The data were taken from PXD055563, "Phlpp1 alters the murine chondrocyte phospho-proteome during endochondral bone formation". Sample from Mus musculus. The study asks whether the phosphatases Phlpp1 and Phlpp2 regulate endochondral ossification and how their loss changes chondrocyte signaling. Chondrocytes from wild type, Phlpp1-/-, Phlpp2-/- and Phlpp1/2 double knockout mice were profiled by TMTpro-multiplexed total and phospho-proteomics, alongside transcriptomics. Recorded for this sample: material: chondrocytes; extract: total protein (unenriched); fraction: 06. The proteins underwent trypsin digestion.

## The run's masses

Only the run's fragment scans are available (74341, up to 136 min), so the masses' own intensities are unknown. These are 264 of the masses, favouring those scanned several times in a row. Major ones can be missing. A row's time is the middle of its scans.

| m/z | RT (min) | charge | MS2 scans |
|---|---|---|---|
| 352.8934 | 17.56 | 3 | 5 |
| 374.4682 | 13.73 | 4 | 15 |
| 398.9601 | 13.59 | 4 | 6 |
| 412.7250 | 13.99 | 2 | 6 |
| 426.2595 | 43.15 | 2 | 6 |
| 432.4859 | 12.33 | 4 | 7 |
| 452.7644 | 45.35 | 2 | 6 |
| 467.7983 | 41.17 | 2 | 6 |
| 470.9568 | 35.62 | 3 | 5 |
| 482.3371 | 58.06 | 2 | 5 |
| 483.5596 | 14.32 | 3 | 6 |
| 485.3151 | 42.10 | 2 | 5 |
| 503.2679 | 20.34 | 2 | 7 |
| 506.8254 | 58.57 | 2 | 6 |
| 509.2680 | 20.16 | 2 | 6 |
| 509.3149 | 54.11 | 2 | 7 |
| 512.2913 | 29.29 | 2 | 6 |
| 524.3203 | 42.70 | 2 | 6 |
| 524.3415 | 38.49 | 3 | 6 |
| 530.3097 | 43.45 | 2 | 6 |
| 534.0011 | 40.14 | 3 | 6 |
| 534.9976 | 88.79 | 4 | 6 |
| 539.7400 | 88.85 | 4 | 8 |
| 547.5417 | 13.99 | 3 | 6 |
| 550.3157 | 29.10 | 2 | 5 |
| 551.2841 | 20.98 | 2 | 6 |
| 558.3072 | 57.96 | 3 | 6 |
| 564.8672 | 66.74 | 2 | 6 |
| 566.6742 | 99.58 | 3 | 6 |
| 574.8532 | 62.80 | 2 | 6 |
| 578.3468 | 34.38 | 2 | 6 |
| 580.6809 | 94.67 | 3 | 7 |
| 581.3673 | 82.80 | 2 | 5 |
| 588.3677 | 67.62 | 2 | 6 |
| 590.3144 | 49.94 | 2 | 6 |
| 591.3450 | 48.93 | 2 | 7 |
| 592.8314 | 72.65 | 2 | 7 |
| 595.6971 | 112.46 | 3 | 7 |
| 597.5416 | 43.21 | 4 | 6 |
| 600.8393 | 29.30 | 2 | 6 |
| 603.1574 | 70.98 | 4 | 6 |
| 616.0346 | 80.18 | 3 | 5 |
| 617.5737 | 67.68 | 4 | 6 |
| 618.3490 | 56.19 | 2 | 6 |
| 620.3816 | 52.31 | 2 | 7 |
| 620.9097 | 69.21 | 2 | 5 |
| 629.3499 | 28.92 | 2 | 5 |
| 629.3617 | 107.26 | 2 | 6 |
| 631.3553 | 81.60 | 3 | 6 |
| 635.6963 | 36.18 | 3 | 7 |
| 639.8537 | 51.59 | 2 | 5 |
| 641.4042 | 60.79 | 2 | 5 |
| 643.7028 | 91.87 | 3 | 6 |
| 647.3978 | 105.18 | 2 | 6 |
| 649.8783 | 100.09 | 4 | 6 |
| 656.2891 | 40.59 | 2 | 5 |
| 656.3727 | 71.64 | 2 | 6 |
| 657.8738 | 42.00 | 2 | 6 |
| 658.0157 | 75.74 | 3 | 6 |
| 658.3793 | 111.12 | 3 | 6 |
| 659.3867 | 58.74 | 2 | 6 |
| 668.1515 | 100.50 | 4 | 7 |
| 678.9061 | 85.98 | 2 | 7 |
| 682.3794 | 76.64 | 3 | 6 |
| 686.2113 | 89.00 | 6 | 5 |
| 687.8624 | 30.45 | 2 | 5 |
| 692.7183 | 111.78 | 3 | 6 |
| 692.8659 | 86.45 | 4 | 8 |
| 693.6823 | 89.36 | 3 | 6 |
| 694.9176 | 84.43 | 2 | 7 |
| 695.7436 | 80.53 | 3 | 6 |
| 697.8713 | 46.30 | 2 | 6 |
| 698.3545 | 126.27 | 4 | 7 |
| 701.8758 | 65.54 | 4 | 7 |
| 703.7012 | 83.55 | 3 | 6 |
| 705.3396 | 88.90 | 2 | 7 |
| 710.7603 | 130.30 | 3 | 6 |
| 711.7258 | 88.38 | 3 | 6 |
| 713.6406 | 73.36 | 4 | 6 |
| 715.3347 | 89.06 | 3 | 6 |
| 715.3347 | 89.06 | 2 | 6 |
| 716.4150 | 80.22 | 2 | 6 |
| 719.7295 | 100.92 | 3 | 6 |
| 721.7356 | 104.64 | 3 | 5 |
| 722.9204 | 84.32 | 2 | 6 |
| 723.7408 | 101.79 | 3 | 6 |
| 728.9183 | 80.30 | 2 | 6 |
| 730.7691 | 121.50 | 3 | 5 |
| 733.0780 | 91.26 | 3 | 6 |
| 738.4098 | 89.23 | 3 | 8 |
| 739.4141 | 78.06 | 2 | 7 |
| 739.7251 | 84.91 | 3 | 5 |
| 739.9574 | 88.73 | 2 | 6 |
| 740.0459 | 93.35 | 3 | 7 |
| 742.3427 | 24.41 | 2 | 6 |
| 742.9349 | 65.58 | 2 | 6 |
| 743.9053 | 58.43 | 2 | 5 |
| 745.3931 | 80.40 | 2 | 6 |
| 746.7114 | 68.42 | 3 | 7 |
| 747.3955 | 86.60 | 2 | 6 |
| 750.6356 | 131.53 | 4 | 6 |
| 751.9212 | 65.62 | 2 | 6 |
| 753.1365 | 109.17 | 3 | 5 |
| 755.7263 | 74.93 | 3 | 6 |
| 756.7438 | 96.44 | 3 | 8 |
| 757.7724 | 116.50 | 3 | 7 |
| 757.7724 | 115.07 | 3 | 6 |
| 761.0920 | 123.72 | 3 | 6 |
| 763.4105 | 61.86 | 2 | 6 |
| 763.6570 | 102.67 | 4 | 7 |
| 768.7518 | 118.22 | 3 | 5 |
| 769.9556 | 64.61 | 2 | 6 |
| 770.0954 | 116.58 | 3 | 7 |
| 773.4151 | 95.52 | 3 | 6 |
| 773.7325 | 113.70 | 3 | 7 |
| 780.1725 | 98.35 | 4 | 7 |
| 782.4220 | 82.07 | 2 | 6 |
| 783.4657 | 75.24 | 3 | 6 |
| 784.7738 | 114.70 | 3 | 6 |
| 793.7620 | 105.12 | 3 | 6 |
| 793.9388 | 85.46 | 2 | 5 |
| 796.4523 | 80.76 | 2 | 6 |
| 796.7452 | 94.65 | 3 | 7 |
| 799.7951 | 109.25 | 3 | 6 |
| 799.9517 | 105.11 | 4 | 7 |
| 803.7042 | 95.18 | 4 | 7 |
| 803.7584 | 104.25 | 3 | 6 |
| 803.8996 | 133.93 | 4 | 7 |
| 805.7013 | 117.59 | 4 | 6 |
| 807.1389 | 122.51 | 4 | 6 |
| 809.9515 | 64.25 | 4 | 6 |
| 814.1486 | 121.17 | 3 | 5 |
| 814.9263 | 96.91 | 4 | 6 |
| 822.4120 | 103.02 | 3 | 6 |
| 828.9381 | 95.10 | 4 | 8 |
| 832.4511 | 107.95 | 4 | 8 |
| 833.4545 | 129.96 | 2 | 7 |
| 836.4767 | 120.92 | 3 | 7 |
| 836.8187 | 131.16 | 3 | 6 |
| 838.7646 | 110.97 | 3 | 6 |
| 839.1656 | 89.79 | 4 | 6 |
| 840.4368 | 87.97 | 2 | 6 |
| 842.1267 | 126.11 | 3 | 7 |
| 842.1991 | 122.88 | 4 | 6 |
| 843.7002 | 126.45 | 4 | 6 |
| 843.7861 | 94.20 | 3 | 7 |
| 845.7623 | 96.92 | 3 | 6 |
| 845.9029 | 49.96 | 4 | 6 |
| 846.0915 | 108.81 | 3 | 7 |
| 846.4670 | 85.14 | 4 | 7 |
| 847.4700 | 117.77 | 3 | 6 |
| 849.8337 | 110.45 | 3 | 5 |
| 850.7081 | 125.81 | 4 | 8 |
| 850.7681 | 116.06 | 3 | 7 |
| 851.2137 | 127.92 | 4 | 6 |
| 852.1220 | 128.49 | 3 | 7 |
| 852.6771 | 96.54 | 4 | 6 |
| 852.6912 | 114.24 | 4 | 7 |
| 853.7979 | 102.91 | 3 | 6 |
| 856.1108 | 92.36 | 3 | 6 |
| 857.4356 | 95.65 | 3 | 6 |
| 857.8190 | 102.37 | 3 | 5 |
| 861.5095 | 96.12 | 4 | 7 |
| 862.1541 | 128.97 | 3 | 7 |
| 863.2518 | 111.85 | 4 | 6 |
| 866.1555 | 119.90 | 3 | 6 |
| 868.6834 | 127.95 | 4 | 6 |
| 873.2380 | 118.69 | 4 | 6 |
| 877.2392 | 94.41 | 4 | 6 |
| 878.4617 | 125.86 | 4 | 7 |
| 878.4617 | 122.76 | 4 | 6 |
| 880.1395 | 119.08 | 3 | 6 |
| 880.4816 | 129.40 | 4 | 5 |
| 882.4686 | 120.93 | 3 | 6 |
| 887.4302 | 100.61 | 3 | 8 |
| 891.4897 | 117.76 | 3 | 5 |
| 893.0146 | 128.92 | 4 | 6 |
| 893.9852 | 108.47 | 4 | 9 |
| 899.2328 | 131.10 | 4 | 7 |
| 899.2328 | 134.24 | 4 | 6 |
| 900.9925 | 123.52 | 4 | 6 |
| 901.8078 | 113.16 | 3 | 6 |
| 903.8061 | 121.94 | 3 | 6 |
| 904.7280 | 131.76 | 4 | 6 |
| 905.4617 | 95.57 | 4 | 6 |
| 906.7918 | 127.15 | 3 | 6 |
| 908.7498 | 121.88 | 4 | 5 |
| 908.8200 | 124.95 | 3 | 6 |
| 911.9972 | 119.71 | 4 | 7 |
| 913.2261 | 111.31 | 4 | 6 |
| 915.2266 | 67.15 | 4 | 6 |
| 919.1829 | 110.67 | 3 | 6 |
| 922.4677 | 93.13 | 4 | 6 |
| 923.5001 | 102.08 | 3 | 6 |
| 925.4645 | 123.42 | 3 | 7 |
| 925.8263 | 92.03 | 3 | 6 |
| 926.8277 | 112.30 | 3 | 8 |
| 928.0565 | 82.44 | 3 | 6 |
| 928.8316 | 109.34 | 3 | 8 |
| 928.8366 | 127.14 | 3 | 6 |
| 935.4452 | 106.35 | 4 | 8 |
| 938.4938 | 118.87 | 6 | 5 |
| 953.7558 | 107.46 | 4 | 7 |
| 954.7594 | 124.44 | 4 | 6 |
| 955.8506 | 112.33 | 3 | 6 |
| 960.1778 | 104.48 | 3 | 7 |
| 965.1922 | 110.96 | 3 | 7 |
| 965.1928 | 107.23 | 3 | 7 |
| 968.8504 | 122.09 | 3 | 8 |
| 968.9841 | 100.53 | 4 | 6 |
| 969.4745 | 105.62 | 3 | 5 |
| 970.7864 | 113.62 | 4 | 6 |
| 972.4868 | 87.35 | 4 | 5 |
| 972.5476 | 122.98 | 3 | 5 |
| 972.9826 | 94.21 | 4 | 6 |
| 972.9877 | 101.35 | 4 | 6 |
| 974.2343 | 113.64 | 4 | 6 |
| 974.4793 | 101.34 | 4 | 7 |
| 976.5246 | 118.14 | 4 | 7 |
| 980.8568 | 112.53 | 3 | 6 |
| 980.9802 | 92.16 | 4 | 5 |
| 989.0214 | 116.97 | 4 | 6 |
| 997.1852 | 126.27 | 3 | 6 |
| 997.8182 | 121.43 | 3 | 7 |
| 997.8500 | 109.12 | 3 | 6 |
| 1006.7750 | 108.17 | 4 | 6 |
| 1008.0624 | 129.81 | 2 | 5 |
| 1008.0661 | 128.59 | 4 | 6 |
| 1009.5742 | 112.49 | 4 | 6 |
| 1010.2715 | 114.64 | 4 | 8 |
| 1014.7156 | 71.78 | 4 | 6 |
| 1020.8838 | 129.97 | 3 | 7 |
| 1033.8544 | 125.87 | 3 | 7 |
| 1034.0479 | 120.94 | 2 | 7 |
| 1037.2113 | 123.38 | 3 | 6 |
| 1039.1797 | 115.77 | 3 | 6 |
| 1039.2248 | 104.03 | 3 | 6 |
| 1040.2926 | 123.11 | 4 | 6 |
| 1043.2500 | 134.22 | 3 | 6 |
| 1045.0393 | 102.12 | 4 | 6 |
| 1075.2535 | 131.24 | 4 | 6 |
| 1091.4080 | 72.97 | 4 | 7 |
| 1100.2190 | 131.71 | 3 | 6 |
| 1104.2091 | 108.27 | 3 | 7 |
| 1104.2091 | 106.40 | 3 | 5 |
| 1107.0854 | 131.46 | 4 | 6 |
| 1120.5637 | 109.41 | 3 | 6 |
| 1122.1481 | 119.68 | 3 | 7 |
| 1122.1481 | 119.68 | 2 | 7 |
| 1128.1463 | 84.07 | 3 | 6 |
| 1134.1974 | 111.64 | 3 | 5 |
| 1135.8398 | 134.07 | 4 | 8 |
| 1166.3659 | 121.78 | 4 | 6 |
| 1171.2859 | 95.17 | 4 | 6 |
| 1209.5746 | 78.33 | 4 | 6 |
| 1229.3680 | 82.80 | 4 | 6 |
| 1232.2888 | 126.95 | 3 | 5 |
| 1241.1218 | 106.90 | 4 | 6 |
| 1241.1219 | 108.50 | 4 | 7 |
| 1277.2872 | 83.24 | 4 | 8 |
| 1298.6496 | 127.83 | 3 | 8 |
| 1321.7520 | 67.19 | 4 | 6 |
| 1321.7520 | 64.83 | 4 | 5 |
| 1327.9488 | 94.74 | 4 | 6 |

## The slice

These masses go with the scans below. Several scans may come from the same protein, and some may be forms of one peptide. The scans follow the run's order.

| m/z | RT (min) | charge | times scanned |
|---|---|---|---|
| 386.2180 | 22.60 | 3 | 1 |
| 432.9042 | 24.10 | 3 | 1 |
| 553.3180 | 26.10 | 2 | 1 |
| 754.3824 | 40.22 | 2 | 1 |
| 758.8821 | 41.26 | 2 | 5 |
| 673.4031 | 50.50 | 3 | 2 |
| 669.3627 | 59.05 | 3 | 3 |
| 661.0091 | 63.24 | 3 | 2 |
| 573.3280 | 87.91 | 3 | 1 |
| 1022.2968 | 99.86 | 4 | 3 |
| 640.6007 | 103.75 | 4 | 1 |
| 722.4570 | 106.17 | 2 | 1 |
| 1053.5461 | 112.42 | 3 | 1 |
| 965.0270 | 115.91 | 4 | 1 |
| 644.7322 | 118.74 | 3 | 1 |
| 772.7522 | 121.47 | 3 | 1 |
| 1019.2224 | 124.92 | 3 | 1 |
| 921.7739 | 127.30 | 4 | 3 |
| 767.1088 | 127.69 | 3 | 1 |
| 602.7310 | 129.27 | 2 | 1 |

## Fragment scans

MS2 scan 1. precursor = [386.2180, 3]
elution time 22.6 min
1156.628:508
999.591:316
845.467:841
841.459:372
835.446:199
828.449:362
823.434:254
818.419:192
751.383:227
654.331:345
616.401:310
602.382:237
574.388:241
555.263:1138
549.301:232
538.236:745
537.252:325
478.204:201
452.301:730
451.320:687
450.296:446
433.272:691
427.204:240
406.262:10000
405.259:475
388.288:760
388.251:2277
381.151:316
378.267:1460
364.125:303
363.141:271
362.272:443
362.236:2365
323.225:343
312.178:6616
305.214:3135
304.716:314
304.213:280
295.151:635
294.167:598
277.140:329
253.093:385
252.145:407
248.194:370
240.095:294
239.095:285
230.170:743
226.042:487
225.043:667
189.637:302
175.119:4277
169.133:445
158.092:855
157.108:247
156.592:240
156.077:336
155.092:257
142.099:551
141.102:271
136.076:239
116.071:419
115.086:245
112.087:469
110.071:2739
Assignments: 110.07 [immonium H]; 112.09 [immonium R-17]; 156.59 [y(2)^2+]; 157.11 [y(1)-18]; 158.09 [y(1)-17]; 175.12 [y(1)]; 253.09 [internal-DH]; 294.17 [y(2)-18]; 295.15 [y(2)-17]; 305.21 [whole tag]; 312.18 [y(2)]; 378.27 [a(1)]; 381.15 [internal-QDH]; 406.26 [b(1)]; 427.20 [y(3)]; 537.25 [y(4)-18]; 538.24 [y(4)-17]; 555.26 [y(4)]; 574.39 [a(3)]; 602.38 [b(3)]; 654.33 [y(5)]; 751.38 [y(6)]; 828.45 [b(5)-17]; 845.47 [b(5)]
Rank 1: [+304.2071]-TPVQDHR 0.99
Protein: Microtubule-associated protein 1B (Map1b, P14873)

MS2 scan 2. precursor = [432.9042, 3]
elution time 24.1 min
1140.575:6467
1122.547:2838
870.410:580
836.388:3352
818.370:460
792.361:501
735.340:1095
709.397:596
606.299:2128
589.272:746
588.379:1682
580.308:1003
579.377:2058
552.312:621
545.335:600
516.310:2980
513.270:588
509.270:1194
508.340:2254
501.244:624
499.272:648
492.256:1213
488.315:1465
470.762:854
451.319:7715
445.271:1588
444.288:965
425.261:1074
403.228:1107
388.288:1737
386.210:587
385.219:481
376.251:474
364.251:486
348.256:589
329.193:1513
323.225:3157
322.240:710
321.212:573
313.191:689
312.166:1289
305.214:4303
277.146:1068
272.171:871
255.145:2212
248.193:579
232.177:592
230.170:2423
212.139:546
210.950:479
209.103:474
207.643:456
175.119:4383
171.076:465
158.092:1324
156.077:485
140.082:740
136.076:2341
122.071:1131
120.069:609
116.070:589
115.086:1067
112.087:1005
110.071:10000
Assignments: 112.09 [immonium R-17]; 136.08 [immonium Y]; 158.09 [y(1)-17]; 175.12 [y(1)]; 255.15 [y(2)-17]; 272.17 [y(2)]; 305.21 [whole tag]; 312.17 [y(3)-17]; 329.19 [y(3)]; 403.23 [b(4)^2+]; 492.26 [y(4)]; 513.27 [b(6)^2+]; 545.34 [b(2)-17]; 589.27 [y(5)-17]; 606.30 [y(5)]; 735.34 [y(6)]; 836.39 [y(7)]
Rank 1: [+304.2071]-RTENYGPR 0.99
Protein: Intracellular hyaluronan-binding protein 4 (Habp4, Q9JKS5)

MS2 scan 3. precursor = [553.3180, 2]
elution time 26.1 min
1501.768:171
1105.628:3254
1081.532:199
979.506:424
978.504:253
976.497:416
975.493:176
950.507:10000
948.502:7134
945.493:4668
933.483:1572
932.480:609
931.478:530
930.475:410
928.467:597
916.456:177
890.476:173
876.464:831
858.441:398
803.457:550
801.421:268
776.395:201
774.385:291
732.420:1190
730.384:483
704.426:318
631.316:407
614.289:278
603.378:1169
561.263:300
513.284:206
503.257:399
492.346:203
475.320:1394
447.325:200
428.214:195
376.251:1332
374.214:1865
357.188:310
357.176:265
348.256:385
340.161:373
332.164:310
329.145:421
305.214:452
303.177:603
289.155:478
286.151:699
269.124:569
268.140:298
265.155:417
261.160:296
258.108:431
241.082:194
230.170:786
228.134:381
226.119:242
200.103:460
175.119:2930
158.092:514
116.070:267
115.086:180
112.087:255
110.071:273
Assignments: 112.09 [immonium R-17]; 158.09 [y(1)-17]; 175.12 [y(1)]; 286.15 [y(2)-17]; 303.18 [y(2)]; 305.21 [whole tag]; 329.15 [internal-QEA]; 348.26 [a(1)]; 357.18 [internal-VQE]; 357.19 [y(3)-17]; 374.21 [y(3)]; 376.25 [b(1)]; 428.21 [internal-VQEA]; 447.33 [a(2)]; 475.32 [b(2)]; 503.26 [y(4)]; 603.38 [b(3)]; 614.29 [y(5)-17]; 631.32 [y(5)]; 704.43 [a(4)]; 730.38 [y(6)]; 732.42 [b(4)]; 803.46 [b(5)]; 1105.63 [p]
Rank 1: [+304.2071]-AVQEAQR 0.99
Protein: Collagen alpha-1(VI) chain (Col6a1, Q04857)

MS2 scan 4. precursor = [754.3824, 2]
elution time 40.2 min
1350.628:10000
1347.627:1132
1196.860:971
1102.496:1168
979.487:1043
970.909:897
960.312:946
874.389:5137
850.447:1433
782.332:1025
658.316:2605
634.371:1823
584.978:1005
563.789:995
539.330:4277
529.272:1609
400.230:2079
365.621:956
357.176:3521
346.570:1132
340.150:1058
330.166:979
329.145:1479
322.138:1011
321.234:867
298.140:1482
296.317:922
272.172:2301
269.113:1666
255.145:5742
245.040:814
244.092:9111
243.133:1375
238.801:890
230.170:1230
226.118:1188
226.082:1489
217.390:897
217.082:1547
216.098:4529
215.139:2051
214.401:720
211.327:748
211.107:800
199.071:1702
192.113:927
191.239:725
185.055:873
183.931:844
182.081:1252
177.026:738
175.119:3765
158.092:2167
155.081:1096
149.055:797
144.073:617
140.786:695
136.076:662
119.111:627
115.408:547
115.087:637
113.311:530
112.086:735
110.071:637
Assignments: 112.09 [immonium R-17]; 158.09 [y(1)-17]; 175.12 [y(1)]; 255.15 [y(2)-17]; 272.17 [y(2)]; 400.23 [y(3)]; 529.27 [y(4)]; 634.37 [b(3)]; 658.32 [y(5)]; 850.45 [b(5)]; 874.39 [y(7)]; 979.49 [b(6)]; 1102.50 [y(9)]
Rank 1: [+304.2071]-TLDSEEEQPR 0.99
Protein: HIRA-interacting protein 3 (Hirip3, Q8BLH7)

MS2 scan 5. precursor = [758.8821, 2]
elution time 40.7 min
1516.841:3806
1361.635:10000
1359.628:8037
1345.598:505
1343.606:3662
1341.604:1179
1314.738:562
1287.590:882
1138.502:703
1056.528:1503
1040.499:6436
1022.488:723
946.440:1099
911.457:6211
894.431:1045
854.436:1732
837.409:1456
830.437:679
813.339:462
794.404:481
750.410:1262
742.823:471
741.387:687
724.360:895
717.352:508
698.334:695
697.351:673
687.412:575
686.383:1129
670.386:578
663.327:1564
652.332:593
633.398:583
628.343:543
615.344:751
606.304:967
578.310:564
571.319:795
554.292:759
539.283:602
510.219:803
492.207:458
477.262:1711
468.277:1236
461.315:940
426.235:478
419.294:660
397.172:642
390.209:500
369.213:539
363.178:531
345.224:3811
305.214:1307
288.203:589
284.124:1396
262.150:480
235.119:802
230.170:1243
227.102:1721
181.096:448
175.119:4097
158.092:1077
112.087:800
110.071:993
Assignments: 112.09 [immonium R-17]; 158.09 [y(1)-17]; 175.12 [y(1)]; 227.10 [internal-P[+15.9949]P[+15.9949]]; 284.12 [internal-GP[+15.9949]P[+15.9949]]; 288.20 [y(2)]; 305.21 [whole tag]; 345.22 [y(3)]; 397.17 [internal-P[+15.9949]GPE]; 477.26 [b(2)]; 510.22 [internal-P[+15.9949]P[+15.9949]GPE]; 554.29 [y(5)-17]; 571.32 [y(5)]; 578.31 [a(3)]; 606.30 [b(3)]; 628.34 [y(6)]; 663.33 [b(4)]; 724.36 [y(7)-17]; 741.39 [y(7)]; 837.41 [y(8)-17]; 854.44 [y(8)]; 894.43 [y(9)-17]; 911.46 [y(9)]; 946.44 [b(7)]; 1022.49 [y(10)-18]; 1040.50 [y(10)]; 1138.50 [y(11)-17]
Rank 1: [+304.2071]-GDEGP[+15.9949]P[+15.9949]GPEGLR 0.90
Protein: Collagen alpha-1(VI) chain (Col6a1, Q04857)

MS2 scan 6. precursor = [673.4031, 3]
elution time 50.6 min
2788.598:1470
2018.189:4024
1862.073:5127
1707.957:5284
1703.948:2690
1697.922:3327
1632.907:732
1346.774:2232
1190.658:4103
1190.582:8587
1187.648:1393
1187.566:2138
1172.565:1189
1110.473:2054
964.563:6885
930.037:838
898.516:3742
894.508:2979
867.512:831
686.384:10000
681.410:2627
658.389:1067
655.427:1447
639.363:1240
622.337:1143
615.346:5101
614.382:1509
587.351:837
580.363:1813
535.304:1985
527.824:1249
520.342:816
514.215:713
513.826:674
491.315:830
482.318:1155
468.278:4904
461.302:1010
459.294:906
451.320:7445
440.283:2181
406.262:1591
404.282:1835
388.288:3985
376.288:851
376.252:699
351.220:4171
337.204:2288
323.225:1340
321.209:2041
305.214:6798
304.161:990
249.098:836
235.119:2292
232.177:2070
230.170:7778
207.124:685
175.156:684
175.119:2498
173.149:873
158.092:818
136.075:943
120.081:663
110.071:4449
Assignments: 305.21 [whole tag]; 406.26 [b(1)]; 451.32 [y(1)]; 527.82 [b(4)^2+]; 535.30 [b(2)]; 580.36 [y(2)]; 622.34 [b(3)]; 681.41 [y(3)]; 867.51 [y(5)]; 964.56 [y(6)]; 2018.19 [p]
Rank 1: [+304.2071]-TESK[+304.2071]PSVTEK[+304.2071] 0.99
Protein: Microtubule-associated protein 1B (Map1b, P14873)

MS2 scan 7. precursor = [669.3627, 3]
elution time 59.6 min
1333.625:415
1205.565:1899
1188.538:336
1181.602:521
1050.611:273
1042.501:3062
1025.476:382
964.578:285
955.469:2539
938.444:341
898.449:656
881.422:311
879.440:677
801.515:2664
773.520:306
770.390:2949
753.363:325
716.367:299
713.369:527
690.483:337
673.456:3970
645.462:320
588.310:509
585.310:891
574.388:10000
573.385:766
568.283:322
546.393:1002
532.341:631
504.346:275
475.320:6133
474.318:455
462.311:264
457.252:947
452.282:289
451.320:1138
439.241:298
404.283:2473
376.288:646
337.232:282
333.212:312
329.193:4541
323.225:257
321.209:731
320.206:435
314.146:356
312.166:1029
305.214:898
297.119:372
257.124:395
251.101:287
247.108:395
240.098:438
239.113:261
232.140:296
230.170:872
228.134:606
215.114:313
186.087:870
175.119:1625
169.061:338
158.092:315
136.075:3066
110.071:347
Assignments: 136.08 [immonium Y]; 158.09 [y(1)-17]; 175.12 [y(1)]; 186.09 [internal-GQ]; 215.11 [y(2)-17]; 228.13 [internal-VQ]; 232.14 [y(2)]; 251.10 [internal-YS]; 257.12 [internal-QQ]; 305.21 [whole tag]; 312.17 [y(3)-17]; 314.15 [internal-QGQ]; 329.19 [y(3)]; 376.29 [a(1)]; 404.28 [b(1)]; 439.24 [y(4)-18]; 457.25 [y(4)]; 475.32 [b(2)]; 546.39 [a(3)]; 568.28 [y(5)-17]; 574.39 [b(3)]; 585.31 [y(5)]; 645.46 [a(4)]; 673.46 [b(4)]; 713.37 [y(6)]; 753.36 [y(7)-17]; 770.39 [y(7)]; 773.52 [a(5)]; 801.52 [b(5)]; 881.42 [y(8)-17]; 898.45 [y(8)]; 938.44 [y(9)-17]; 955.47 [y(9)]; 964.58 [b(6)]; 1025.48 [y(10)-17]; 1042.50 [y(10)]; 1188.54 [y(11)-17]; 1205.57 [y(11)]; 1333.63 [y(12)]
Rank 1: [+304.2071]-VAVVQYSGQGQQQPGR 0.99
Protein: Collagen alpha-1(VI) chain (Col6a1, Q04857)

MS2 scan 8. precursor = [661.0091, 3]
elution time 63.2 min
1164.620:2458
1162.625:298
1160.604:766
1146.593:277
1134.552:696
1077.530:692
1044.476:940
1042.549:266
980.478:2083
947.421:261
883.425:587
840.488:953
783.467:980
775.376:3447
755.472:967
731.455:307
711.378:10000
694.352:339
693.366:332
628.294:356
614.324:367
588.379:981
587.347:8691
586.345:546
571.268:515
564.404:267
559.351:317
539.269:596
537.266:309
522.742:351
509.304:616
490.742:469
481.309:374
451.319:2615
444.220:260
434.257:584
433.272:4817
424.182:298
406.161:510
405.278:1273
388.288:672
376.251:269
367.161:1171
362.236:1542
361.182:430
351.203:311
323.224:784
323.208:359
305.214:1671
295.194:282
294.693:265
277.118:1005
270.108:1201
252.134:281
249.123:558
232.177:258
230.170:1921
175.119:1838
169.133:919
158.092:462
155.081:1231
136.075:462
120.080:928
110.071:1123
Assignments: 158.09 [y(1)-17]; 175.12 [y(1)]; 252.13 [internal-PGP]; 270.11 [internal-PGD]; 305.21 [whole tag]; 351.20 [internal-PGPV]; 361.18 [y(3)]; 362.24 [b(1)]; 367.16 [internal-PPGD]; 405.28 [a(2)]; 424.18 [internal-PGDPG]; 433.27 [b(2)]; 444.22 [y(4)-64]; 490.74 [y(10)-64^2+]; 522.74 [y(10)^2+]; 537.27 [internal-PGDPGL]; 539.27 [y(11)-64^2+]; 559.35 [a(4)]; 571.27 [y(11)^2+]; 587.35 [b(4)]; 614.32 [y(6)-64]; 711.38 [y(7)-64]; 755.47 [a(6)]; 775.38 [y(7)]; 783.47 [b(6)]; 840.49 [b(7)]; 883.43 [y(9)-64]; 947.42 [y(9)]; 980.48 [y(10)-64]; 1044.48 [y(10)]; 1077.53 [y(11)-64]; 1134.55 [y(12)-64]
Rank 1: [+304.2071]-GAPGPVGPPGDPGLM[+15.9949]GER 0.99
Protein: Collagen alpha-1(VI) chain (Col6a1, Q04857)

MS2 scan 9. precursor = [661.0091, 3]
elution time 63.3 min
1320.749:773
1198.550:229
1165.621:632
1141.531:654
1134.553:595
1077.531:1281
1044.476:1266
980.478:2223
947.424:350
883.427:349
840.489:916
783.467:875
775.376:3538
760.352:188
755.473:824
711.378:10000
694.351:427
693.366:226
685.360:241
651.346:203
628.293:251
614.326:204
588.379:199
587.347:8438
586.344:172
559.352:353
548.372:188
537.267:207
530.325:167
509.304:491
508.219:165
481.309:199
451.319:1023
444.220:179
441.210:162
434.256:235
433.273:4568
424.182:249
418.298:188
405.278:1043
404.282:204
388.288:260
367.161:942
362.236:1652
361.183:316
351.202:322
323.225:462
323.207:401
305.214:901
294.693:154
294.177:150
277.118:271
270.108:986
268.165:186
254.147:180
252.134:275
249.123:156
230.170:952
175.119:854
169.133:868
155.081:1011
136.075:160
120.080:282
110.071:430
Same precursor as scan 8 and at about the same time. The peaks in common include that scan's b(4), b(6), b(7), y(1), y(3), y(7), y(9) and y(10).
Assignments: 155.08 [internal-PG]; 175.12 [y(1)]; 252.13 [internal-PGP]; 254.15 [internal-GPV]; 268.17 [internal-PGL]; 270.11 [internal-PGD]; 305.21 [whole tag]; 351.20 [internal-PGPV]; 361.18 [y(3)]; 362.24 [b(1)]; 367.16 [internal-PPGD]; 405.28 [a(2)]; 424.18 [internal-PGDPG]; 433.27 [b(2)]; 444.22 [y(4)-64]; 508.22 [y(4)]; 530.33 [b(3)]; 537.27 [internal-PGDPGL]; 559.35 [a(4)]; 587.35 [b(4)]; 614.33 [y(6)-64]; 711.38 [y(7)-64]; 755.47 [a(6)]; 775.38 [y(7)]; 783.47 [b(6)]; 840.49 [b(7)]; 883.43 [y(9)-64]; 947.42 [y(9)]; 980.48 [y(10)-64]; 1044.48 [y(10)]; 1077.53 [y(11)-64]; 1134.55 [y(12)-64]; 1141.53 [y(11)]; 1198.55 [y(12)]
Rank 1: [+304.2071]-GAPGPVGPPGDPGLM[+15.9949]GER 0.99
Protein: Collagen alpha-1(VI) chain (Col6a1, Q04857)

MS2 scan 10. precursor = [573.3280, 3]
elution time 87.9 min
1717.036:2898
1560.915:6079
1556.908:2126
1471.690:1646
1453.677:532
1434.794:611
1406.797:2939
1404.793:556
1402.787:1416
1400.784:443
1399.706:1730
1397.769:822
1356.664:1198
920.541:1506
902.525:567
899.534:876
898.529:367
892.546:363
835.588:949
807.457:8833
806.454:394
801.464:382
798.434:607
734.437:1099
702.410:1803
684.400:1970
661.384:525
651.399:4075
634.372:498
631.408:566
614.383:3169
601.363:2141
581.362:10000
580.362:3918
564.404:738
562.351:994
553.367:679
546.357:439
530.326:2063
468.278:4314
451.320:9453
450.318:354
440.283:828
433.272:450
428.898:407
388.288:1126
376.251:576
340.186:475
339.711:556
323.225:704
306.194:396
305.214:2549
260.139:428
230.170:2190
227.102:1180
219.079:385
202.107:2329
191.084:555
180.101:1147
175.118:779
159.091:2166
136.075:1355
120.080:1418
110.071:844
Assignments: 136.08 [immonium Y]; 191.08 [internal-M[+15.9949]A-28]; 219.08 [internal-M[+15.9949]A]; 227.10 [internal-PE]; 305.21 [whole tag]; 340.19 [internal-LPE]; 440.28 [a(1)]; 451.32 [y(1)]; 468.28 [b(1)]; 553.37 [a(2)]; 562.35 [y(2)-18]; 580.36 [y(2)]; 581.36 [b(2)]; 634.37 [y(3)-17]; 651.40 [y(3)]; 734.44 [y(4)-64]; 798.43 [y(4)]; 807.46 [b(4)]; 892.55 [a(5)]; 902.53 [b(5)-18]; 920.54 [b(5)]
Rank 1: [+304.2071]-YLPELM[+15.9949]AEK[+304.2071] 0.99
Protein: KH domain-containing, RNA-binding, signal transduction-associated protein 1 (Khdrbs1, Q60749) (or a close relative)

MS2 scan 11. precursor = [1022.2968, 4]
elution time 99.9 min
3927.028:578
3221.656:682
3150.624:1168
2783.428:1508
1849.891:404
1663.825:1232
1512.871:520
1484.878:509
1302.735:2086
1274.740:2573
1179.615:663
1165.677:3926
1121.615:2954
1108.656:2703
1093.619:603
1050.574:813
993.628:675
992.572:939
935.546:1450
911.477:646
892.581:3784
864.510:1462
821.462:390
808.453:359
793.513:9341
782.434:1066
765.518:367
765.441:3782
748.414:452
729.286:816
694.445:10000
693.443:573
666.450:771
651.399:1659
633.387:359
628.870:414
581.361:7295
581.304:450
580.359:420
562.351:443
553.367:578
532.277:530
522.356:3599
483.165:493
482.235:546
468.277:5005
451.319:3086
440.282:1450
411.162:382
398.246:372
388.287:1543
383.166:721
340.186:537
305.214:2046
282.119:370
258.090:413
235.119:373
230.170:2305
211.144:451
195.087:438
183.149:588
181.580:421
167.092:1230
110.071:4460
Assignments: 110.07 [immonium H]; 167.09 [internal-GH-28]; 183.15 [internal-PL-28]; 195.09 [internal-GH]; 211.14 [internal-PL]; 235.12 [internal-HP]; 258.09 [internal-PC[+57.0215]]; 305.21 [whole tag]; 340.19 [internal-PLE]; 411.16 [internal-TDGH]; 440.28 [a(1)]; 451.32 [y(1)]; 468.28 [b(1)]; 522.36 [y(2)]; 553.37 [a(2)]; 562.35 [internal-K[+304.2071]E]; 581.30 [y(8)-18^2+]; 581.36 [b(2)]; 633.39 [y(3)-18]; 651.40 [y(3)]; 666.45 [a(3)]; 694.45 [b(3)]; 748.41 [y(4)-17]; 765.44 [y(4)]; 765.52 [a(4)]; 782.43 [internal-EGYK[+304.2071]]; 793.51 [b(4)]; 808.45 [b(16)^3+]; 821.46 [b(12)^2+]; 864.51 [y(5)]; 892.58 [b(5)]; 935.55 [y(6)]; 992.57 [internal-PLEGYK[+304.2071]]; 993.63 [b(6)]; 1050.57 [y(7)]; 1108.66 [b(7)]; 1165.68 [b(8)]; 1179.62 [y(8)]; 1274.74 [a(9)]; 1302.74 [b(9)]; 1484.88 [a(11)]; 1512.87 [b(11)]; 1663.83 [y(13)]
Rank 1: [+304.2071]-YLIVVTDGHPLEGYK[+304.2071]EPC[+57.0215]GGLEDAVNEAK[+304.2071] 0.99
Protein: Collagen alpha-1(VI) chain (Col6a1, Q04857)

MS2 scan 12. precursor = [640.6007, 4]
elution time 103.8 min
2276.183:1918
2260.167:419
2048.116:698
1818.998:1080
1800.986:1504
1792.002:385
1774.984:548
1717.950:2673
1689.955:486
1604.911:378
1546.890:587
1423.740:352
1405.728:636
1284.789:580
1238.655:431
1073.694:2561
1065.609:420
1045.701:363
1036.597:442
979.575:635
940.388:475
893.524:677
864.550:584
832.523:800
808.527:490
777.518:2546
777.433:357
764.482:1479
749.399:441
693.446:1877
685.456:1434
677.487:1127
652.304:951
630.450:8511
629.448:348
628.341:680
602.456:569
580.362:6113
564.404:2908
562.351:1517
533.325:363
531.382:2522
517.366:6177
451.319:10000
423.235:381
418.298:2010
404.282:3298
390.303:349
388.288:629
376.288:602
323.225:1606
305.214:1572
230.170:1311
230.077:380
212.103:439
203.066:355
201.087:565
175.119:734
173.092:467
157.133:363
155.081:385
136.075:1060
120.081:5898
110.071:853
Assignments: 120.08 [immonium F]; 155.08 [internal-AT-18]; 173.09 [internal-AT]; 201.09 [internal-AE]; 203.07 [internal-SD]; 305.21 [whole tag]; 376.29 [a(1)]; 404.28 [b(1)]; 451.32 [y(1)]; 517.37 [b(2)]; 562.35 [y(2)-18]; 580.36 [y(2)]; 602.46 [a(3)]; 630.45 [b(3)]; 693.45 [y(3)]; 764.48 [y(4)]; 777.52 [b(4)]; 864.55 [b(5)]; 893.52 [y(5)]; 979.58 [b(6)]; 1036.60 [b(7)]; 1065.61 [y(7)]; 1238.66 [b(9)]; 1405.73 [b(11)-18]; 1423.74 [b(11)]
Rank 1: [+304.2071]-VLLFSDGN[+0.9840]SQGATAEAIEK[+304.2071] 0.95
Protein: Collagen alpha-1(VI) chain (Col6a1, Q04857)

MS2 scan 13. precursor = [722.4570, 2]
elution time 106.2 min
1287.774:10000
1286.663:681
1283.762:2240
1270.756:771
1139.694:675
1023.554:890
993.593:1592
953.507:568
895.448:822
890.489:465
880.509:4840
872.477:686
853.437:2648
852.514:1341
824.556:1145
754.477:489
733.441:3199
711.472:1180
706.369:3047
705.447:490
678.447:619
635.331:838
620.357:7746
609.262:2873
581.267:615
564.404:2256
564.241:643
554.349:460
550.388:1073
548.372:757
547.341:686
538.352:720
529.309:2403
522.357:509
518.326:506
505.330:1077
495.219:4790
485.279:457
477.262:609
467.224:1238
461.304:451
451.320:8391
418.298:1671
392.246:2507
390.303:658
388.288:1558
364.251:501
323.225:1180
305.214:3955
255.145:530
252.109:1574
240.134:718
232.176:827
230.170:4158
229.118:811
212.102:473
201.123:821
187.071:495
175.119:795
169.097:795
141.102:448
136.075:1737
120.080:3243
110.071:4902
Assignments: 120.08 [immonium F]; 305.21 [whole tag]; 364.25 [a(1)]; 392.25 [b(1)]; 451.32 [y(1)]; 505.33 [b(2)]; 518.33 [y(6)-17^2+]; 564.40 [y(2)]; 620.36 [b(3)]; 705.45 [a(4)]; 711.47 [y(3)]; 733.44 [b(4)]; 824.56 [y(4)]; 852.51 [a(5)]; 880.51 [b(5)]; 993.59 [b(6)]
Rank 1: [+304.2071]-SLDLFIK[+304.2071] 0.99
Protein: HEAT repeat-containing protein 1 (Heatr1, G3X9B1)

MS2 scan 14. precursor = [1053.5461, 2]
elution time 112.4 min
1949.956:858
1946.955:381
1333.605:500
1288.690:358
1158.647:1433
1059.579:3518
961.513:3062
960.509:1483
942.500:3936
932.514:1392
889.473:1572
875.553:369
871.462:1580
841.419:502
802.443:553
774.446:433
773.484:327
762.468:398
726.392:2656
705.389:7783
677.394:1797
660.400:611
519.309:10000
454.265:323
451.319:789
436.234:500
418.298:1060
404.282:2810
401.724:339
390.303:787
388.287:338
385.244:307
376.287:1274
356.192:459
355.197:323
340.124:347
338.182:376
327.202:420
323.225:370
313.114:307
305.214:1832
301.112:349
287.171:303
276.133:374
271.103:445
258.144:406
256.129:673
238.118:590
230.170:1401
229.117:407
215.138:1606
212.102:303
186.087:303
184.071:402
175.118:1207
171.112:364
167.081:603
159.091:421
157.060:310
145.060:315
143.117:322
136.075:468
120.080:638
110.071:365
Assignments: 120.08 [immonium F]; 136.08 [immonium Y]; 175.12 [y(1)]; 305.21 [whole tag]; 338.18 [y(2)]; 390.30 [a(1)]; 418.30 [b(1)]; 660.40 [b(3)]; 726.39 [y(5)]; 773.48 [b(4)]; 841.42 [y(6)]; 1333.61 [y(10)]
Rank 1: [+304.2071]-IQNIFSEEDFQLYR 0.90
Protein: 2-oxoglutarate and iron-dependent oxygenase domain-containing protein 3 (Ogfod3, Q9D136)

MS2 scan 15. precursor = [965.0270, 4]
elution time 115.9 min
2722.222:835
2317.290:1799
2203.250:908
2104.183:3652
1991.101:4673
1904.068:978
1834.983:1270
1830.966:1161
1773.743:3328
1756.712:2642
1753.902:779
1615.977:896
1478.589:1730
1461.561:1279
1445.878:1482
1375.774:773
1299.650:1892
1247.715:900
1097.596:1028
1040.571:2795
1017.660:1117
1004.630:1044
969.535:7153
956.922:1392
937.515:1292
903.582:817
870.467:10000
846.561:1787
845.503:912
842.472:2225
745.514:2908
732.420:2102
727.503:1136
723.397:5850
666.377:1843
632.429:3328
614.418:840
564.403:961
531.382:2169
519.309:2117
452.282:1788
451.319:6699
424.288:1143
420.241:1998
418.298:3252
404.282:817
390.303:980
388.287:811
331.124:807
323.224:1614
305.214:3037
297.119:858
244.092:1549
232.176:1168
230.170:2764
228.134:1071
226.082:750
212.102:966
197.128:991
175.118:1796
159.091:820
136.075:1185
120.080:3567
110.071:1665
Assignments: 120.08 [immonium F]; 228.13 [internal-LN]; 244.09 [internal-DQ]; 305.21 [whole tag]; 331.12 [internal-SDQ]; 420.24 [b(1)]; 451.32 [y(1)]; 519.31 [b(2)]; 666.38 [b(3)]; 723.40 [b(4)]; 842.47 [a(5)]; 846.56 [y(5)-17]; 870.47 [b(5)]; 903.58 [y(6)-17]; 969.54 [b(6)]; 1017.66 [y(7)]; 1040.57 [b(7)]; 1097.60 [b(8)]; 1299.65 [b(10)]; 1445.88 [y(11)]; 1615.98 [y(13)]; 1753.90 [b(14)]; 1904.07 [y(15)]; 1991.10 [y(16)]; 2104.18 [y(17)]; 2203.25 [y(18)]; 2317.29 [y(19)]
Rank 1: [+304.2071]-DVFGFVAGSDQLNVISC[+57.0215]QGLSQGRPGISLVK[+304.2071] 0.98
Protein: Collagen alpha-1(VI) chain (Col6a1, Q04857)

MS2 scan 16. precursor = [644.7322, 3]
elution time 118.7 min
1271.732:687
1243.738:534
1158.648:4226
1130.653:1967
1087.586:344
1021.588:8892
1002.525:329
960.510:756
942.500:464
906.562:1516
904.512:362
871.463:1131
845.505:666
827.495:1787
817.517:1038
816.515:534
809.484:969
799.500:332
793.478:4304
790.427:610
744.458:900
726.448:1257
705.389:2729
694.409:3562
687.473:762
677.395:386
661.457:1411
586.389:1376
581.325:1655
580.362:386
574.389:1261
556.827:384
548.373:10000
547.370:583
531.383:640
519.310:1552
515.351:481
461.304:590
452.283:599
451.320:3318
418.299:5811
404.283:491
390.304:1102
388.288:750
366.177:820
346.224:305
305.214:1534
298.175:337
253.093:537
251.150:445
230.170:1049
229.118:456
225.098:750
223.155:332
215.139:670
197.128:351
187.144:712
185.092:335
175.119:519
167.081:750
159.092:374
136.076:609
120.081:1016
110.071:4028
Assignments: 110.07 [immonium H]; 120.08 [immonium F]; 223.16 [internal-HL-28]; 225.10 [internal-DH-28]; 229.12 [internal-ID]; 251.15 [internal-HL]; 253.09 [internal-DH]; 305.21 [whole tag]; 366.18 [internal-IDH]; 451.32 [y(1)]; 452.28 [b(1)]; 548.37 [y(2)]; 581.33 [b(2)]; 661.46 [y(3)]; 694.41 [b(3)]; 793.48 [b(4)]; 906.56 [b(5)]; 1021.59 [b(6)]; 1130.65 [a(7)]; 1158.65 [b(7)]; 1243.74 [a(8)]; 1271.73 [b(8)]
Rank 1: [+304.2071]-FELVIDHLIPK[+304.2071] 0.99
Protein: HEAT repeat-containing protein 1 (Heatr1, G3X9B1)

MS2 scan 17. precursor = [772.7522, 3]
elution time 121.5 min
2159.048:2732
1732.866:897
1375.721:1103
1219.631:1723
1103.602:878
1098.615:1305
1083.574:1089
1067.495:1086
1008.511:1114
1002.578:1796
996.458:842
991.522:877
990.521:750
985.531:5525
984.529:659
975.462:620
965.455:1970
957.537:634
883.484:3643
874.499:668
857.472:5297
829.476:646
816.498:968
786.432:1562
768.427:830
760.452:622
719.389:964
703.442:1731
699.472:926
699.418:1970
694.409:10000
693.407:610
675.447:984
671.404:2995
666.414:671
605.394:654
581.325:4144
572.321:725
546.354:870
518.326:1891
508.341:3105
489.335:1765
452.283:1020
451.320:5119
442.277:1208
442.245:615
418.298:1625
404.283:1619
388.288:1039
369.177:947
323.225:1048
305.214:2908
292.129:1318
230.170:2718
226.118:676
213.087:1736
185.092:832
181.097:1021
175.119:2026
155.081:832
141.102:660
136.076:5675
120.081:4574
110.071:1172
Assignments: 120.08 [immonium F]; 136.08 [immonium Y]; 185.09 [internal-PD-28]; 213.09 [internal-PD]; 292.13 [internal-YQ]; 305.21 [whole tag]; 442.25 [y(5)^2+]; 451.32 [y(1)]; 452.28 [b(1)]; 508.34 [y(2)]; 581.33 [b(2)]; 666.41 [a(3)]; 671.40 [y(3)]; 694.41 [b(3)]; 768.43 [y(4)-18]; 786.43 [y(4)]; 829.48 [a(4)]; 857.47 [b(4)]; 883.48 [y(5)]; 957.54 [a(5)]; 984.53 [y(6)]; 985.53 [b(5)]; 1098.62 [b(6)]
Rank 1: [+304.2071]-FELYQLFSTPDYGK[+304.2071] 0.99
Protein: E3 ubiquitin-protein ligase UBR2 (Ubr2, Q6WKZ8)

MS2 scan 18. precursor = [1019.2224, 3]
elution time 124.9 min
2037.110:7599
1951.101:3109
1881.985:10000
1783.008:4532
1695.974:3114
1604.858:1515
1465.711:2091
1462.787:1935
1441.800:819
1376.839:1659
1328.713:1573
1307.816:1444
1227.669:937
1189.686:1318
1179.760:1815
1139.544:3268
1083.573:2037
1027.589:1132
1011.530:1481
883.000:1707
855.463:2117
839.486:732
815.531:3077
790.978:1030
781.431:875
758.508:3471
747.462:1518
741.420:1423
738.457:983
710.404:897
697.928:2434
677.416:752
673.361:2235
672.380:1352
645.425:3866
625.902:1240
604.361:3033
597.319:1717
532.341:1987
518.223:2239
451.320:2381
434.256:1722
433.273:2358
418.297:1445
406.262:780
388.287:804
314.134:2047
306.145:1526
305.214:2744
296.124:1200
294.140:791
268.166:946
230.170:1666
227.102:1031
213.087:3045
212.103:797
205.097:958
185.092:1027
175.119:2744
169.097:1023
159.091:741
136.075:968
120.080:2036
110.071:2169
Assignments: 120.08 [immonium F]; 159.09 [immonium W]; 205.10 [y(1)]; 268.17 [internal-PAV]; 296.12 [internal-PDT-18]; 305.21 [whole tag]; 306.15 [y(2)]; 314.13 [internal-PDT]; 518.22 [y(4)]; 625.90 [b(6)^2+]; 697.93 [b(8)^2+]; 738.46 [b(9)-18^2+]; 747.46 [b(9)^2+]; 790.98 [b(10)^2+]; 839.49 [b(11)-18^2+]; 883.00 [b(12)-18^2+]; 1179.76 [b(5)]; 1307.82 [b(7)]; 1376.84 [b(8)-18]; 1695.97 [b(11)]; 1783.01 [b(12)]; 1951.10 [b(14)]
Rank 1: [+304.2071]-K[+304.2071]ELSLAGSVSDSPAVLFEVPDTW 0.98
Protein: Poly(A)-specific ribonuclease PARN (Parn, Q8VDG3)

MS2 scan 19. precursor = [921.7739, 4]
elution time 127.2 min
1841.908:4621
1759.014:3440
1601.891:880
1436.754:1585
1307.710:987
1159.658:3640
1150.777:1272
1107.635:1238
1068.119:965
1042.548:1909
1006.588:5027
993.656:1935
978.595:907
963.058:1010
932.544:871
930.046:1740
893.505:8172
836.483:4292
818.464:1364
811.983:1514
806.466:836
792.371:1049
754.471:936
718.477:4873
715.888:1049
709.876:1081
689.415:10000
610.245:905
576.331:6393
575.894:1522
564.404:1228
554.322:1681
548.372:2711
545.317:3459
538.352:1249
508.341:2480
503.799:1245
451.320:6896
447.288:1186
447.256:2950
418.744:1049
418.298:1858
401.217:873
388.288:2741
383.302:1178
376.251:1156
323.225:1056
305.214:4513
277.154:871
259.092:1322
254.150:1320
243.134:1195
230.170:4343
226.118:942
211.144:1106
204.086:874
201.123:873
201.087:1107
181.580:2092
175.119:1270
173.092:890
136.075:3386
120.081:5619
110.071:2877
Assignments: 110.07 [immonium H]; 120.08 [immonium F]; 136.08 [immonium Y]; 173.09 [internal-TA]; 201.09 [internal-AE]; 211.14 [internal-PL]; 243.13 [internal-EL]; 259.09 [internal-EE]; 277.15 [internal-IY]; 305.21 [whole tag]; 376.25 [b(1)]; 447.29 [b(2)]; 451.32 [y(1)]; 508.34 [y(2)]; 575.89 [y(5)^2+]; 576.33 [b(3)]; 689.42 [b(4)]; 718.48 [y(4)]; 754.47 [y(8)^2+]; 811.98 [y(9)^2+]; 818.46 [b(5)-18]; 836.48 [b(5)]; 893.51 [b(6)]; 930.05 [y(11)^2+]; 978.60 [a(7)]; 1006.59 [b(7)]; 1068.12 [y(13)^2+]; 1107.64 [b(8)]; 1150.78 [y(5)]; 1307.71 [b(10)]; 1436.75 [b(11)]
Rank 1: [+304.2071]-AAELFGLTAEEIYLVHDELDK[+304.2071]PLGK[+304.2071] 0.99
Protein: Probable peptidyl-tRNA hydrolase (Ptrh1, Q8BW00)

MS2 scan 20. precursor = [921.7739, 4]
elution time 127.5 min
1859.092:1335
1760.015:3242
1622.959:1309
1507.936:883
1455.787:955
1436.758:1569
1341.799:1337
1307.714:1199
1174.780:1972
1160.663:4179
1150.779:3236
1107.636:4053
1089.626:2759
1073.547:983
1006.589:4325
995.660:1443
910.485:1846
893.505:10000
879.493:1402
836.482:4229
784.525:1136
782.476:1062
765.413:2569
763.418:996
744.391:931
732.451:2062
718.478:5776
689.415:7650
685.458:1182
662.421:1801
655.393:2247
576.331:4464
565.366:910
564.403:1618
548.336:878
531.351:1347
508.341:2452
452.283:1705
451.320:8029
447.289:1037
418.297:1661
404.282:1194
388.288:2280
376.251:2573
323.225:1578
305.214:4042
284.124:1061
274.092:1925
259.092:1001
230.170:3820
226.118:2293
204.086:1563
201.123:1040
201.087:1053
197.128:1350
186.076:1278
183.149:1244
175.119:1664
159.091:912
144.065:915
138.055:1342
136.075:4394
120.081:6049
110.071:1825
Same precursor as scan 19 and at about the same time. The peaks in common include scan 19's b(7), b(8), b(10), b(11), y(1), y(2), y(4) and y(5).
Assignments: 110.07 [immonium H]; 120.08 [immonium F]; 136.08 [immonium Y]; 201.09 [internal-AE]; 259.09 [internal-EE]; 305.21 [whole tag]; 376.25 [b(1)]; 447.29 [b(2)]; 451.32 [y(1)]; 508.34 [y(2)]; 548.34 [a(3)]; 576.33 [b(3)]; 689.42 [b(4)]; 718.48 [y(4)]; 836.48 [b(5)]; 893.51 [b(6)]; 1006.59 [b(7)]; 1089.63 [b(8)-18]; 1107.64 [b(8)]; 1150.78 [y(5)]; 1160.66 [b(9)-18]; 1307.71 [b(10)]; 1436.76 [b(11)]; 1507.94 [y(8)]; 1622.96 [y(9)]; 1760.02 [y(10)]; 1859.09 [y(11)]
Rank 1: [+304.2071]-AAELFGLTAEEIYLVHDELDK[+304.2071]PLGK[+304.2071] 0.99
Protein: Probable peptidyl-tRNA hydrolase (Ptrh1, Q8BW00)

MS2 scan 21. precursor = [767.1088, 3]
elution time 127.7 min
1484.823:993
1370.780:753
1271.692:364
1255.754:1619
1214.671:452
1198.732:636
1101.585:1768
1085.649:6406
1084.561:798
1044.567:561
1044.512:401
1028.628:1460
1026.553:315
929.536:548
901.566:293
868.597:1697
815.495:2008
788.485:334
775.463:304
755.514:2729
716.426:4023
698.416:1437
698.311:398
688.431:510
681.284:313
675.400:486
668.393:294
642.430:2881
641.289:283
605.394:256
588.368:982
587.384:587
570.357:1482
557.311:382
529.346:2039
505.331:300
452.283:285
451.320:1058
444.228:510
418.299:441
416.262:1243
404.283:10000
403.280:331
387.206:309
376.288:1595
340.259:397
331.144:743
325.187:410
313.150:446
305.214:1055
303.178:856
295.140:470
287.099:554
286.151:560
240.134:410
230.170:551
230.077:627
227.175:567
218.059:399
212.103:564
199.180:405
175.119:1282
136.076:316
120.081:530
Assignments: 175.12 [y(1)]; 199.18 [internal-LI-28]; 218.06 [internal-GC[+57.0215]]; 227.18 [internal-LI]; 230.08 [internal-ND]; 286.15 [y(2)-17]; 287.10 [internal-NDG]; 295.14 [internal-PSQ-18]; 303.18 [y(2)]; 305.21 [whole tag]; 313.15 [internal-PSQ]; 331.14 [internal-LGC[+57.0215]]; 340.26 [internal-LII]; 376.29 [a(1)]; 387.21 [internal-C[+57.0215]LI]; 404.28 [b(1)]; 416.26 [y(3)]; 444.23 [internal-LGC[+57.0215]L]; 529.35 [y(4)]; 570.36 [b(3)-18]; 588.37 [b(3)]; 641.29 [internal-PSQVND]; 642.43 [y(5)]; 688.43 [a(4)]; 698.42 [b(4)-18]; 716.43 [b(4)]; 755.51 [y(6)]; 815.50 [b(5)]; 868.60 [y(7)]; 929.54 [b(6)]; 1026.55 [b(7)-18]; 1028.63 [y(8)]; 1044.57 [b(7)]; 1084.56 [b(8)-17]; 1085.65 [y(9)]; 1101.59 [b(8)]; 1198.73 [y(10)]; 1214.67 [b(9)]; 1255.75 [y(11)]; 1271.69 [b(10)]; 1370.78 [y(12)]; 1484.82 [y(13)]
Rank 1: [+304.2071]-VPSQVNDGLGC[+57.0215]LIILLQR 0.99
Protein: HEAT repeat-containing protein 1 (Heatr1, G3X9B1)
Probably co-isolated: [+304.2071]-LAADLLPFIPSMTPGEVAR (3+, m/z 768.10): 675.40 [b(4)]; 788.49 [b(5)]; 901.57 [b(6)]; 1044.51 [y(10)]

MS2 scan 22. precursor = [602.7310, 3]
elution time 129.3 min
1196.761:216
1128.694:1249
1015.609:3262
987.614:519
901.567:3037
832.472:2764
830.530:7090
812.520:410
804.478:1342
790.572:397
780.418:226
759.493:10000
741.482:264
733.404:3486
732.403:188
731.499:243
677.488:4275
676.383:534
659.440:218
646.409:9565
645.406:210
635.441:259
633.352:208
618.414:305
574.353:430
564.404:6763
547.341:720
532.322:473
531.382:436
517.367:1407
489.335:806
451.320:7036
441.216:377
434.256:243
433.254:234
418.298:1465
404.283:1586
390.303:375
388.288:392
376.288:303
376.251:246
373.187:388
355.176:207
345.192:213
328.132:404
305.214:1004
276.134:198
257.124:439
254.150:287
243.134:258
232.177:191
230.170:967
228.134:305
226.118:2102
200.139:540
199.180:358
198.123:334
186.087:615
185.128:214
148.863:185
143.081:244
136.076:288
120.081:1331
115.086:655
Assignments: 115.09 [internal-AA-28]; 143.08 [internal-AA]; 185.13 [internal-LA]; 186.09 [internal-AN]; 200.14 [internal-NI-28]; 228.13 [internal-NI]; 243.13 [internal-LE]; 257.12 [internal-AAN]; 305.21 [whole tag]; 376.29 [a(1)]; 404.28 [b(1)]; 451.32 [y(1)]; 517.37 [b(2)]; 564.40 [y(2)]; 618.41 [a(3)]; 646.41 [b(3)]; 677.49 [y(3)]; 731.50 [a(4)]; 741.48 [b(4)-18]; 759.49 [b(4)]; 790.57 [y(4)]; 812.52 [b(5)-18]; 830.53 [b(5)]; 901.57 [b(6)]; 987.61 [a(7)]; 1015.61 [b(7)]; 1128.69 [b(8)]
Rank 1: [+304.2071]-VLELAANILIK[+304.2071] with an M+1 precursor 0.99
Protein: HEAT repeat-containing protein 1 (Heatr1, G3X9B1)

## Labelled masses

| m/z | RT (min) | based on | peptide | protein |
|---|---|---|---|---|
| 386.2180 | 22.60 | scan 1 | [+304.2071]-TPVQDHR | Map1b |
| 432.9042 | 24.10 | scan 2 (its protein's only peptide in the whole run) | [+304.2071]-RTENYGPR | Habp4 (rests on one peptide) |
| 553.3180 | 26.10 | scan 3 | [+304.2071]-AVQEAQR | Col6a1 |
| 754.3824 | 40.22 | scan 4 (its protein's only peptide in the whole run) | [+304.2071]-TLDSEEEQPR | Hirip3 (rests on one peptide) |
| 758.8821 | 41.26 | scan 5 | [+304.2071]-GDEGP[+15.9949]P[+15.9949]GPEGLR | Col6a1 |
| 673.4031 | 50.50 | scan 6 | [+304.2071]-TESK[+304.2071]PSVTEK[+304.2071] | Map1b |
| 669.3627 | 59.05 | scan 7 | [+304.2071]-VAVVQYSGQGQQQPGR | Col6a1 |
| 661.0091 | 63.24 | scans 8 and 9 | [+304.2071]-GAPGPVGPPGDPGLM[+15.9949]GER | Col6a1 |
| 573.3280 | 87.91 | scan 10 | [+304.2071]-YLPELM[+15.9949]AEK[+304.2071] | Khdrbs1 (or a close relative) |
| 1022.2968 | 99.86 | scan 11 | [+304.2071]-YLIVVTDGHPLEGYK[+304.2071]EPC[+57.0215]GGLEDAVNEAK[+304.2071] | Col6a1 |
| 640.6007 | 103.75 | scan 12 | [+304.2071]-VLLFSDGN[+0.9840]SQGATAEAIEK[+304.2071] | Col6a1 |
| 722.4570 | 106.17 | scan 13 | [+304.2071]-SLDLFIK[+304.2071] | Heatr1 |
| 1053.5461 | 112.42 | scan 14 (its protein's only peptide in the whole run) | [+304.2071]-IQNIFSEEDFQLYR | Ogfod3 (rests on one peptide) |
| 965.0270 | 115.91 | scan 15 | [+304.2071]-DVFGFVAGSDQLNVISC[+57.0215]QGLSQGRPGISLVK[+304.2071] | Col6a1 |
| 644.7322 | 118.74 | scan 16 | [+304.2071]-FELVIDHLIPK[+304.2071] | Heatr1 |
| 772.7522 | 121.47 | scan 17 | [+304.2071]-FELYQLFSTPDYGK[+304.2071] | Ubr2 |
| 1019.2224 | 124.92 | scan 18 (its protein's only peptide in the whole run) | [+304.2071]-K[+304.2071]ELSLAGSVSDSPAVLFEVPDTW | Parn (rests on one peptide) |
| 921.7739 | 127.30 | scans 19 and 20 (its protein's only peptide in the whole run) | [+304.2071]-AAELFGLTAEEIYLVHDELDK[+304.2071]PLGK[+304.2071] | Ptrh1 (rests on one peptide) |
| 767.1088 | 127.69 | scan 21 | [+304.2071]-VPSQVNDGLGC[+57.0215]LIILLQR | Heatr1 |
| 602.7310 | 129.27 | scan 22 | [+304.2071]-VLELAANILIK[+304.2071] with an M+1 precursor | Heatr1 |

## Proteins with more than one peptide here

- Scans 1 and 6: 2 peptides of Microtubule-associated protein 1B (Map1b, P14873). These scans cover residues 596-605 and 1629-1635 of its 2464 residues.
- Scans 3, 5, 7, 8, 9, 11, 12 and 15: 7 peptides of Collagen alpha-1(VI) chain (Col6a1, Q04857). These scans cover residues 151-179, 478-507, 757-787, 870-885 and 936-961 of its 1025 residues.
- Scans 13, 16, 21 and 22: 4 peptides of HEAT repeat-containing protein 1 (Heatr1, G3X9B1). These scans cover residues 293-310, 575-585, 952-962 and 1081-1087 of its 2143 residues.